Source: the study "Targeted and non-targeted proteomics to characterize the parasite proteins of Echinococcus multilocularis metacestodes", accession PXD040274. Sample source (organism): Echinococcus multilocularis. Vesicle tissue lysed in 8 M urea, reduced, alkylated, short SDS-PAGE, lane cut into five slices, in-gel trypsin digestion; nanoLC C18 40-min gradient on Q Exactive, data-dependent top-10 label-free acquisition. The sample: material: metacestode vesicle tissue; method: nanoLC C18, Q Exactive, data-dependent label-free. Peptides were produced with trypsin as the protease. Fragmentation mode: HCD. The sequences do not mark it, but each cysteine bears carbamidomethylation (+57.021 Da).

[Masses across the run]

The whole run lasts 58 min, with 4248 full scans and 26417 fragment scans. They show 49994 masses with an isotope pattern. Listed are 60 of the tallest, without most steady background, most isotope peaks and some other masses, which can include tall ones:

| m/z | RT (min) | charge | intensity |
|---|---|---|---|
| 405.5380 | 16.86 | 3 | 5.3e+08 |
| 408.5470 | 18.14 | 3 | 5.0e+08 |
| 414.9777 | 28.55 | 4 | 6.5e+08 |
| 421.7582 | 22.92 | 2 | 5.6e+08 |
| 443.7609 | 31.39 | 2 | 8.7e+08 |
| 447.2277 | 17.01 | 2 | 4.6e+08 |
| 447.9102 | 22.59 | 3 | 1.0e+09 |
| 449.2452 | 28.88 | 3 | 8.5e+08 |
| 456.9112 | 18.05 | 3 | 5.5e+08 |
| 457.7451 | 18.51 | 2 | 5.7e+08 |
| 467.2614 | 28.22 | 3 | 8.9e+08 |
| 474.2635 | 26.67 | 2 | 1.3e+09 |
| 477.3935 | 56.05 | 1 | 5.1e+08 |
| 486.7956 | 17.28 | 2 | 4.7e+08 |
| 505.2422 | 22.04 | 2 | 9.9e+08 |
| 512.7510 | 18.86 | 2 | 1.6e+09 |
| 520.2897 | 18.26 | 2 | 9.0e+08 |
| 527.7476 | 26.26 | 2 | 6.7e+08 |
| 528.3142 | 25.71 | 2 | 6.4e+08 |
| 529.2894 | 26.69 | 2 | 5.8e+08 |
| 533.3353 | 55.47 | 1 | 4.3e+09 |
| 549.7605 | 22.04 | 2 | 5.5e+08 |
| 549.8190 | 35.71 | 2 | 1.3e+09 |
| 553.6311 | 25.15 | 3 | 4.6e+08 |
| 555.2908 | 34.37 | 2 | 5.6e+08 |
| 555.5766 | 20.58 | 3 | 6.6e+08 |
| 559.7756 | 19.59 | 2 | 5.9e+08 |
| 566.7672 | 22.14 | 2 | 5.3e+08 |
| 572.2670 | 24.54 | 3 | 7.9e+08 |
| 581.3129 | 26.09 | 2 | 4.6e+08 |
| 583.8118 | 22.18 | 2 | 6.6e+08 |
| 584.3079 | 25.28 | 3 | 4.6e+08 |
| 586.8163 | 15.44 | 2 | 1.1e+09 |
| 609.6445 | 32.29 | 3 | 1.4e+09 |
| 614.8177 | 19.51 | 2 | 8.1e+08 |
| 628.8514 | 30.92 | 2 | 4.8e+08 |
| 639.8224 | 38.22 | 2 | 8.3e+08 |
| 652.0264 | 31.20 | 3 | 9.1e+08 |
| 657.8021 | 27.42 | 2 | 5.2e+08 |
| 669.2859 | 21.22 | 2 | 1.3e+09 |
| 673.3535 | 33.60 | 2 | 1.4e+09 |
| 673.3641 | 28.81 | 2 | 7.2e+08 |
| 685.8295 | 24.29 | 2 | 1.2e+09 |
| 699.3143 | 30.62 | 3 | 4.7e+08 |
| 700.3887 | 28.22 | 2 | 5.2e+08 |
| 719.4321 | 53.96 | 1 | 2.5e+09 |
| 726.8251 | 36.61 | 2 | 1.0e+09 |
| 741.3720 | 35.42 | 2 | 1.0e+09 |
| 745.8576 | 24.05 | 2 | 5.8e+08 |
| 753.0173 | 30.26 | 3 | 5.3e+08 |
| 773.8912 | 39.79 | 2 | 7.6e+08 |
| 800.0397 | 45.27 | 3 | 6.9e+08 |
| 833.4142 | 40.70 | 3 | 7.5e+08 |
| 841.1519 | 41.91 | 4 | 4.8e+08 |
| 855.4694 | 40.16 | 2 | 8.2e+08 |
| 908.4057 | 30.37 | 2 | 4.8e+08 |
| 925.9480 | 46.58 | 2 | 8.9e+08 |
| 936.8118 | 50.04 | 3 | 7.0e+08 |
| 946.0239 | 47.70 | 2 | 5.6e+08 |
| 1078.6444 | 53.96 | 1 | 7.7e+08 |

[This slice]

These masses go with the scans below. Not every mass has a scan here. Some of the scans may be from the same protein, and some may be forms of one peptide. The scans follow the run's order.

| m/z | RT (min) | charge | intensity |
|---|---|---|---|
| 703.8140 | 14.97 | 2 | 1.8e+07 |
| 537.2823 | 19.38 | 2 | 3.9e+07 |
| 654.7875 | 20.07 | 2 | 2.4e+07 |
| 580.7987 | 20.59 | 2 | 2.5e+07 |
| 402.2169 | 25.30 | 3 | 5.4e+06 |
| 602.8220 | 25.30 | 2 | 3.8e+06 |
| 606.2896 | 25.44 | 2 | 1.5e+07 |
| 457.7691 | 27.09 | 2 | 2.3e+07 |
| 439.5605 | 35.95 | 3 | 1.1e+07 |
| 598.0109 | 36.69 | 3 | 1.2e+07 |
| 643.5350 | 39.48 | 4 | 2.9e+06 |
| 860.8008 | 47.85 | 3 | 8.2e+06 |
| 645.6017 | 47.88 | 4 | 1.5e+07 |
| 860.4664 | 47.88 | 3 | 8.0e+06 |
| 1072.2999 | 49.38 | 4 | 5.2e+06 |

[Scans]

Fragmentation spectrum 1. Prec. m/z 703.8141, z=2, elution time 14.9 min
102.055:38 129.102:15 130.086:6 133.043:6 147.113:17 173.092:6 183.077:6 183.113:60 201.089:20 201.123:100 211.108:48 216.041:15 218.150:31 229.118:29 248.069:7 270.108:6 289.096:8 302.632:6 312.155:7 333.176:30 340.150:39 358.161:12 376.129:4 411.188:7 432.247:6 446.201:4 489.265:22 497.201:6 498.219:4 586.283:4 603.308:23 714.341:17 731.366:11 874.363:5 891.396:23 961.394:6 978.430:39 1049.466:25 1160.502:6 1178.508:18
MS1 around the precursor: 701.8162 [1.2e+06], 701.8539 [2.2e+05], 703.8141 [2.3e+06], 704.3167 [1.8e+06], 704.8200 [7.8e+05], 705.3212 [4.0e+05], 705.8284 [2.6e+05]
Peak assignments: 147.113 -> y(1)+; 218.150 -> y(2)+; 333.176 -> y(3)+; 432.247 -> y(4)+; 489.265 -> y(5)+; 603.308 -> y(6)+; 731.366 -> y(7)+; 891.396 -> y(8)+; 446.201 -> y(8)++; 978.430 -> y(9)+; 1049.466 -> y(10)+; 1178.508 -> y(11)+; 229.118 -> b(2)+; 358.161 -> b(3)+; 129.102 -> y(1)-H2O+; 130.086 -> y(1)-NH3+; 586.283 -> y(6)-NH3+; 714.341 -> y(7)-NH3+; 874.363 -> y(8)-NH3+; 961.394 -> y(9)-NH3+; 1160.502 -> y(11)-H2O+; 211.108 -> b(2)-H2O+; 340.150 -> b(3)-H2O+; 411.188 -> b(4)-H2O+; 498.219 -> b(5)-H2O+; 102.055 -> a(1)+; 201.123 -> a(2)+; 248.069 -> int. SC; 289.096 -> int. CQ; 376.129 -> int. SCQ; 133.043 -> imm. C(cam)
Sequence: EVEASCQNGVDAK [99%]

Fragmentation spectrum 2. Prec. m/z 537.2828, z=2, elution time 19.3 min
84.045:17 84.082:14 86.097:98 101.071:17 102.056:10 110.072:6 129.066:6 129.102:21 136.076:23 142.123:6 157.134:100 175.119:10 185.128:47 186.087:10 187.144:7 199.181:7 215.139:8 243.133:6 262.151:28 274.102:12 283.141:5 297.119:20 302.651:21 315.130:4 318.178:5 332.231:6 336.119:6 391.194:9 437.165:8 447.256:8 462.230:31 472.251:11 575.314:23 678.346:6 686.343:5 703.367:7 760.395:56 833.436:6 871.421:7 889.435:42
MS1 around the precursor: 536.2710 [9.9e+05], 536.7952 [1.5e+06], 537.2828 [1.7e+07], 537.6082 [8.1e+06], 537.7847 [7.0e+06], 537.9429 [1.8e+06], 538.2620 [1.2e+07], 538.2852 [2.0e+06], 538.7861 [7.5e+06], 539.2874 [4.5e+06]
Peak assignments: 175.119 -> y(1)+; 262.151 -> y(2)+; 391.194 -> y(3)+; 462.230 -> y(4)+; 575.314 -> y(5)+; 703.367 -> y(6)+; 760.395 -> y(7)+; 889.435 -> y(8)+; 185.128 -> b(2)+; 686.343 -> y(6)-NH3+; 871.421 -> y(8)-H2O+; 157.134 -> a(2)+; 186.087 -> int. GQ; 215.139 -> int. LE-CO; 243.133 -> int. LE; 297.119 -> int. EGQ-H2O; 315.130 -> int. EGQ; 84.045 -> imm. E-H2O; 86.097 -> imm. L/I; 101.071 -> imm. Q; 102.056 -> imm. E
Sequence: ALEGQLAESR [99%]

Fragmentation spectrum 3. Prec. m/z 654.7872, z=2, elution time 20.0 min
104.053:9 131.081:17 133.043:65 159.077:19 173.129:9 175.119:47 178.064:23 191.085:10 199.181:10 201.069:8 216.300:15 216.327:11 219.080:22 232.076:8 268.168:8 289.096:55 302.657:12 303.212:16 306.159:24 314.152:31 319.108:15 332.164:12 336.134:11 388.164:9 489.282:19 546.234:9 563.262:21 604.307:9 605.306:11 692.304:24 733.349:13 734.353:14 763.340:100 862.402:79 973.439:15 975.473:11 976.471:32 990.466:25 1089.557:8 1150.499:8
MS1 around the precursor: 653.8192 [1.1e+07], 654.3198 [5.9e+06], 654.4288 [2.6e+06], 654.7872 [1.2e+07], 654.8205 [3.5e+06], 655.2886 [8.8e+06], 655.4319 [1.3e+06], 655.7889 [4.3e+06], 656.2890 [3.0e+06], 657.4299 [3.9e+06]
Peak assignments: 175.119 -> y(1)+; 306.159 -> y(2)+; 563.262 -> y(4)+; 692.304 -> y(5)+; 763.340 -> y(6)+; 862.402 -> y(7)+; 990.466 -> y(8)+; 1150.499 -> y(9)+; 159.077 -> b(2)+; 319.108 -> b(3)+; 546.234 -> b(5)+; 973.439 -> y(8)-NH3+; 131.081 -> a(2)+; 232.076 -> int. AC; 289.096 -> int. CQ; 388.164 -> int. CQV; 104.053 -> imm. M; 133.043 -> imm. C(cam)
Sequence: SACQVAEQEMR [99%]
Probably co-isolated: MSIIEEDGEKR (2+), giving 219.080 -> b(2)+; 303.212 -> y(2)+; 332.164 -> b(3)+; 489.282 -> y(4)+; 604.307 -> y(5)+; 733.349 -> y(6)+; 975.473 -> y(8)+

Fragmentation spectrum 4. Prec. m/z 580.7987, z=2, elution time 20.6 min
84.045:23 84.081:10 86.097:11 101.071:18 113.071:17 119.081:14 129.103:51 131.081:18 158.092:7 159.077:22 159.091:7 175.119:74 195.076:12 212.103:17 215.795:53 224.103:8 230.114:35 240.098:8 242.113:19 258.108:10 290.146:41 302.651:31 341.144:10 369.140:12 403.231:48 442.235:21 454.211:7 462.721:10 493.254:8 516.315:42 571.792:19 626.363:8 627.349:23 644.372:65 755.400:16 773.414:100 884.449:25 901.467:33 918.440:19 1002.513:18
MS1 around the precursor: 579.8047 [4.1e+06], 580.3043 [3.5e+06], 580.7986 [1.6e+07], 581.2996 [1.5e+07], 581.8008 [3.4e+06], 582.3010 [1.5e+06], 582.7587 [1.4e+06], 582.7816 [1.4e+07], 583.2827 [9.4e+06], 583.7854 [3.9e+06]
Peak assignments: 175.119 -> y(1)+; 290.146 -> y(2)+; 403.231 -> y(3)+; 516.315 -> y(4)+; 644.372 -> y(5)+; 773.414 -> y(6)+; 901.467 -> y(7)+; 1002.513 -> y(8)+; 159.077 -> b(2)+; 158.092 -> y(1)-NH3+; 626.363 -> y(5)-H2O+; 627.349 -> y(5)-NH3+; 755.400 -> y(6)-H2O+; 884.449 -> y(7)-NH3+; 442.235 -> y(7)-H2O++; 493.254 -> y(8)-NH3++; 242.113 -> b(3)-H2O+; 131.081 -> a(2)+; 571.792 -> prec-H2O++; 212.103 -> int. TQ-H2O; 230.114 -> int. TQ; 240.098 -> int. QE-H2O; 258.108 -> int. QE; 84.045 -> imm. E-H2O; 86.097 -> imm. L/I; 101.071 -> imm. Q
Sequence: ASTQEQLLDR [99%]

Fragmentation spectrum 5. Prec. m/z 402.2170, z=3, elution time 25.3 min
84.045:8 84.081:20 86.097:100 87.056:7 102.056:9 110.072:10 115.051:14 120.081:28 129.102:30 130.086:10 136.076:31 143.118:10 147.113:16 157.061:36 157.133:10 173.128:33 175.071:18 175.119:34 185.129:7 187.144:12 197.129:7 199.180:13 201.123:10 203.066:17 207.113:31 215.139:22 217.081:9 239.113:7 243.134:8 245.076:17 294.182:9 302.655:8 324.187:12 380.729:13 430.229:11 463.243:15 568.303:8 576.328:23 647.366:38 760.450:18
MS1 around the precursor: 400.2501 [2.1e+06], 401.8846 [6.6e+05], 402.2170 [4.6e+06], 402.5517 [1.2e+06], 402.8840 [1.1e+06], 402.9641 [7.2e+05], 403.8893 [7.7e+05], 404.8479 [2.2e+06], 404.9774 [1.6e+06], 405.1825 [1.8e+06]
Peak assignments: 175.119 -> y(1)+; 463.243 -> y(3)+; 576.328 -> y(4)+; 647.366 -> y(5)+; 324.187 -> y(5)++; 760.450 -> y(6)+; 380.729 -> y(6)++; 203.066 -> b(2)+; 175.071 -> a(2)+; 84.045 -> imm. E-H2O; 84.081 -> imm. K-NH3; 86.097 -> imm. L/I; 102.056 -> imm. E
Sequence: SDELLALCKR [99%]

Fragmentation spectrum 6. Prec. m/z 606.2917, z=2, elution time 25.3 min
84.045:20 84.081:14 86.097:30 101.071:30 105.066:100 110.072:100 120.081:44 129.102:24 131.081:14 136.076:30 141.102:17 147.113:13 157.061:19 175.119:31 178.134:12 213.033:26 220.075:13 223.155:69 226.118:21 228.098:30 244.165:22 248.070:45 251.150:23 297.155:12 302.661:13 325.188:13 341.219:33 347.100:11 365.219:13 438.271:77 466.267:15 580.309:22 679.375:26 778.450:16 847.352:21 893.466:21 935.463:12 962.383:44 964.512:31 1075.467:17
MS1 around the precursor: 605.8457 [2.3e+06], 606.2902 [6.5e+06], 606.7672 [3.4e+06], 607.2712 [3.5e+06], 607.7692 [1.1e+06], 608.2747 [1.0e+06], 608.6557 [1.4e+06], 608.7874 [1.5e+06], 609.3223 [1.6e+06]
Peak assignments: 147.113 -> y(1)+; 365.219 -> y(3)+; 466.267 -> y(4)+; 580.309 -> y(5)+; 679.375 -> y(6)+; 778.450 -> y(7)+; 893.466 -> y(8)+; 964.512 -> y(9)+; 248.070 -> b(2)+; 129.102 -> y(1)-H2O+; 220.075 -> a(2)+; 347.100 -> int. CAD; 84.081 -> imm. K-NH3; 120.081 -> imm. F
Sequence: SCADVVNTFAK [99%]

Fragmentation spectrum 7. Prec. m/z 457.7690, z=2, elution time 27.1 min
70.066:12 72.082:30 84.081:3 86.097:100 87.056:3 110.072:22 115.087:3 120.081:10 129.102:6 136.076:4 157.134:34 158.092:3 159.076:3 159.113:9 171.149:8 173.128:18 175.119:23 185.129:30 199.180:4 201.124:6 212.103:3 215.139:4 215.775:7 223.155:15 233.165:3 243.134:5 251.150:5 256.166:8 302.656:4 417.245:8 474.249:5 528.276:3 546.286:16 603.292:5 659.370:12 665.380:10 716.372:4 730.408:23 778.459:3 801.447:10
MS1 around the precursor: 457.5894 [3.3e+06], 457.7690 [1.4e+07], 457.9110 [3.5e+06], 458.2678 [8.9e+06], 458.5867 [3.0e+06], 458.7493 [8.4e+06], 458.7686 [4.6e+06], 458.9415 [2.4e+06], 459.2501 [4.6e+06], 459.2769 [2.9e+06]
Peak assignments: 175.119 -> y(1)+; 417.245 -> y(3)+; 546.286 -> y(4)+; 659.370 -> y(5)+; 730.408 -> y(6)+; 801.447 -> y(7)+; 185.129 -> b(2)+; 256.166 -> b(3)+; 158.092 -> y(1)-NH3+; 528.276 -> y(4)-H2O+; 157.134 -> a(2)+; 215.139 -> int. LE-CO; 243.134 -> int. LE; 86.097 -> imm. L/I
Sequence: LAALELER [99%]

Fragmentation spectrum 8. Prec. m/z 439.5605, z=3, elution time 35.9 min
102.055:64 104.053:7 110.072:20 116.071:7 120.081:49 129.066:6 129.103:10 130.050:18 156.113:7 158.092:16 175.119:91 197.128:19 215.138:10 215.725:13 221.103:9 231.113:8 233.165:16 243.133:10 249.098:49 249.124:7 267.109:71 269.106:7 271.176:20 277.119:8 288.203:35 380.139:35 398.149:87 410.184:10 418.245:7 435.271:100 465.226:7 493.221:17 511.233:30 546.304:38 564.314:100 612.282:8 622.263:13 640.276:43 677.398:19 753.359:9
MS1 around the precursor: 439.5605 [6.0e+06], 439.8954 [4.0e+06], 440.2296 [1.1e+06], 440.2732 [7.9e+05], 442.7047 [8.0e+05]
Peak assignments: 175.119 -> y(1)+; 288.203 -> y(2)+; 435.271 -> y(3)+; 564.314 -> y(4)+; 677.398 -> y(5)+; 267.109 -> b(2)+; 398.149 -> b(3)+; 511.233 -> b(4)+; 640.276 -> b(5)+; 753.359 -> b(6)+; 158.092 -> y(1)-NH3+; 271.176 -> y(2)-NH3+; 418.245 -> y(3)-NH3+; 546.304 -> y(4)-H2O+; 249.098 -> b(2)-H2O+; 380.139 -> b(3)-H2O+; 493.221 -> b(4)-H2O+; 622.263 -> b(5)-H2O+; 102.055 -> a(1)+; 612.282 -> a(5)+; 215.138 -> int. LE-CO; 243.133 -> int. LE; 249.124 -> int. EF-CO; 269.106 -> int. HM; 277.119 -> int. EF; 104.053 -> imm. M; 110.072 -> imm. H; 120.081 -> imm. F
Sequence: EHMLEIEFLR [99%]

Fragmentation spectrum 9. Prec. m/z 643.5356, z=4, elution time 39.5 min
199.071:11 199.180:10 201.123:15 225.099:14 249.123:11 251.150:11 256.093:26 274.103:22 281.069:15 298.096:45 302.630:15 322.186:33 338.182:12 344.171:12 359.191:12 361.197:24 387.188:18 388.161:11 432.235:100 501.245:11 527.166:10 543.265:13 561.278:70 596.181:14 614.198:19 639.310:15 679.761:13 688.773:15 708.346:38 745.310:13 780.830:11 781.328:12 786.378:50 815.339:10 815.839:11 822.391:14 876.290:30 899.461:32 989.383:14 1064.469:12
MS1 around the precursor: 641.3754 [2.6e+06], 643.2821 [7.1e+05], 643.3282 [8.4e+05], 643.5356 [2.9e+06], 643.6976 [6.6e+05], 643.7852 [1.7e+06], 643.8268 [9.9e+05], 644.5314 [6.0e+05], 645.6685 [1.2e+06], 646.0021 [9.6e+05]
Peak assignments: 361.197 -> y(2)+; 432.235 -> y(3)+; 561.278 -> y(4)+; 708.346 -> y(5)+; 822.391 -> y(6)+; 298.096 -> b(2)+; 527.166 -> b(4)+; 614.198 -> b(5)+; 876.290 -> b(7)+; 989.383 -> b(8)+; 688.773 -> b(11)++; 745.310 -> b(12)++; 780.830 -> b(13)++; 344.171 -> y(2)-NH3+; 543.265 -> y(4)-H2O+; 1064.469 -> y(9)-NH3+; 679.761 -> b(11)-H2O++; 815.339 -> b(14)-H2O++; 815.839 -> b(14)-NH3++; 225.099 -> int. SH; 251.150 -> int. HL; 322.186 -> int. HLA; 338.182 -> int. SHL; 388.161 -> int. YSH; 501.245 -> int. IYSH; 781.328 -> b(13)++ isotope
Sequence: CHNDSFDIYSHLASTNFEAWR isolated at M+1 [99%]

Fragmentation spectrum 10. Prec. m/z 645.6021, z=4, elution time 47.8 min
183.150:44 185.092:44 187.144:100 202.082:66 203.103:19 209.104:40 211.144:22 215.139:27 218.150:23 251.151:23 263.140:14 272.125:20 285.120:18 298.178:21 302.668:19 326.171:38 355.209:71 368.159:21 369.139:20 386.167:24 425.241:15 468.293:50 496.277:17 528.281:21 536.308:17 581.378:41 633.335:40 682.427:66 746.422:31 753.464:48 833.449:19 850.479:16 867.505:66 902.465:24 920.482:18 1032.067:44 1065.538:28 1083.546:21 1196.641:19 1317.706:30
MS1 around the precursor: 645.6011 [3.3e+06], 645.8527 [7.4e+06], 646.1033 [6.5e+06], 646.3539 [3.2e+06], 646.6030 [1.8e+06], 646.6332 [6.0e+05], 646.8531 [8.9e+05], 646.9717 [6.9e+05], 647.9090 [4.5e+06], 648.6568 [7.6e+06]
Peak assignments: 218.150 -> y(2)+; 355.209 -> y(3)+; 468.293 -> y(4)+; 581.378 -> y(5)+; 682.427 -> y(6)+; 753.464 -> y(7)+; 867.505 -> y(8)+; 1317.706 -> y(12)+; 1032.067 -> y(19)++; 202.082 -> b(2)+; 850.479 -> y(8)-NH3+; 285.120 -> b(3)-H2O+; 386.167 -> b(4)-H2O+; 183.150 -> int. LP-CO; 185.092 -> int. TT-H2O; 187.144 -> int. TL-CO; 203.103 -> int. TT; 209.104 -> int. AH; 211.144 -> int. LP; 215.139 -> int. TL; 251.151 -> int. HL; 326.171 -> int. PLD; 425.241 -> int. PLDV; 496.277 -> int. PLDVA; 633.335 -> int. PLDVAH
Sequence: NSTTLPLDVAHLSSYLNATLLHAK [90%]

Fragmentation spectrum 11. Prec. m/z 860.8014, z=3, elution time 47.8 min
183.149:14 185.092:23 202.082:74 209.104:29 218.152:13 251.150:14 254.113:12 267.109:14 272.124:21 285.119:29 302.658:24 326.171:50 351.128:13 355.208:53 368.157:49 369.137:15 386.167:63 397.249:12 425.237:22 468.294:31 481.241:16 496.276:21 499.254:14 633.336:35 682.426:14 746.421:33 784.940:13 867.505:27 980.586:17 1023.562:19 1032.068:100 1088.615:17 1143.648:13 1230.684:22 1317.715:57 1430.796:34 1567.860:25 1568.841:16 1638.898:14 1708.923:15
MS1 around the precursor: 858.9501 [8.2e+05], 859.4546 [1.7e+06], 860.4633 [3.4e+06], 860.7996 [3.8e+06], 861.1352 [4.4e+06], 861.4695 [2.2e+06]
Peak assignments: 218.152 -> y(2)+; 355.208 -> y(3)+; 468.294 -> y(4)+; 682.426 -> y(6)+; 867.505 -> y(8)+; 980.586 -> y(9)+; 1143.648 -> y(10)+; 1230.684 -> y(11)+; 1317.715 -> y(12)+; 1430.796 -> y(13)+; 1567.860 -> y(14)+; 1638.898 -> y(15)+; 1032.068 -> y(19)++; 1088.615 -> y(20)++; 202.082 -> b(2)+; 1023.562 -> y(19)-NH3++; 285.119 -> b(3)-H2O+; 386.167 -> b(4)-H2O+; 499.254 -> b(5)-H2O+; 209.104 -> int. AH; 251.150 -> int. HL; 326.171 -> int. PLD; 425.237 -> int. PLDV; 496.276 -> int. PLDVA; 633.336 -> int. PLDVAH
Sequence: NSTTLPLDVAHLSSYLNATLLHAK isolated at M+1 [99%]

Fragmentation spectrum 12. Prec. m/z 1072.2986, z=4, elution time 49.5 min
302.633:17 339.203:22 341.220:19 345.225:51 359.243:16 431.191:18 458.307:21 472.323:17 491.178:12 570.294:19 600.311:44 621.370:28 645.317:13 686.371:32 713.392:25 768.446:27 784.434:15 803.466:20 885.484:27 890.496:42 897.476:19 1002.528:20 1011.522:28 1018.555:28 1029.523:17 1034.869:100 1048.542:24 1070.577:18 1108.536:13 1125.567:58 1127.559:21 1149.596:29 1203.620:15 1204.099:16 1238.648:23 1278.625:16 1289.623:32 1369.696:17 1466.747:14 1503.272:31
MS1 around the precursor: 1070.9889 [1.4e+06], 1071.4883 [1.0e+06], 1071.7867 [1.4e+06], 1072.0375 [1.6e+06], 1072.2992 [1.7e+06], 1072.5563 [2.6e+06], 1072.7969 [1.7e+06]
Peak assignments: 359.243 -> y(3)+; 472.323 -> y(4)+; 803.466 -> y(7)+; 890.496 -> y(8)+; 1018.555 -> y(9)+; 1149.596 -> y(10)+; 1278.625 -> y(11)+; 1011.522 -> y(35)++++; 341.220 -> b(3)+; 1070.577 -> b(9)+; 1203.620 -> b(21)-H2O++; 1204.099 -> b(21)-NH3++
Sequence: IQVLAEEMRPNIKDVNEEDLSLVLEQEMQSTTELIAR isolated at M+2 [60%] or IQVLAEEMRPNIKDVN[Deamidated]EEDLSLVLEQEMQSTTELIAR isolated at M+1 [15%] or IQVLAEEMRPN[Deamidated]IKDVNEEDLSLVLEQEMQSTTELIAR isolated at M+1 [10%]
The extra dalton could be deamidation or an isotope peak.

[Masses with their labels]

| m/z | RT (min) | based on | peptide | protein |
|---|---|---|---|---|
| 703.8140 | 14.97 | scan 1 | EVEASCQNGVDAK | Huntingtin interacting protein 1 (A0A068Y8Z2) |
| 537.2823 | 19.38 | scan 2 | ALEGQLAESR | Huntingtin interacting protein 1 (A0A068Y8Z2) |
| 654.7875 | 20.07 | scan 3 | SACQVAEQEMR | Huntingtin interacting protein 1 (A0A068Y8Z2) |
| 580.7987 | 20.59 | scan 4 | ASTQEQLLDR | Huntingtin interacting protein 1 (A0A068Y8Z2) |
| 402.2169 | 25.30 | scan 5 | SDELLALCKR | Huntingtin interacting protein 1 (A0A068Y8Z2) |
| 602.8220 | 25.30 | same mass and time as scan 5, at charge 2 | SDELLALCKR | Huntingtin interacting protein 1 (A0A068Y8Z2) |
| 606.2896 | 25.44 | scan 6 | SCADVVNTFAK | Huntingtin interacting protein 1 (A0A068Y8Z2) |
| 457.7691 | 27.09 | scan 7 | LAALELER | Huntingtin interacting protein 1 (A0A068Y8Z2) |
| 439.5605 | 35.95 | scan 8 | EHMLEIEFLR | Huntingtin interacting protein 1 (A0A068Y8Z2) |
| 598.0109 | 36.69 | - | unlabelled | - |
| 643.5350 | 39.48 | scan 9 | CHNDSFDIYSHLASTNFEAWR isolated at M+1 | Huntingtin interacting protein 1 (A0A068Y8Z2) |
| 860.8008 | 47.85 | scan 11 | NSTTLPLDVAHLSSYLNATLLHAK isolated at M+1 | Huntingtin interacting protein 1 (A0A068Y8Z2) |
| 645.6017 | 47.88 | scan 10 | NSTTLPLDVAHLSSYLNATLLHAK | Huntingtin interacting protein 1 (A0A068Y8Z2) |
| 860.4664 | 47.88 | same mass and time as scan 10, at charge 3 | NSTTLPLDVAHLSSYLNATLLHAK | Huntingtin interacting protein 1 (A0A068Y8Z2) |
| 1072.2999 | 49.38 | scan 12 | IQVLAEEMRPNIKDVNEEDLSLVLEQEMQSTTELIAR isolated at M+2 (uncertain) | Huntingtin interacting protein 1 (A0A068Y8Z2) |

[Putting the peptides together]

- Scans 1, 2, 3, 4, 5, 6, 7, 8, 9, 10, 11 and 12: 11 peptides of Huntingtin interacting protein 1 (EmuJ_000728100, A0A068Y8Z2). These scans cover residues 343-352, 363-372, 435-447, 450-457, 466-475, 494-504, 536-546, 566-589, 601-631 and 649-685 of its 909 residues.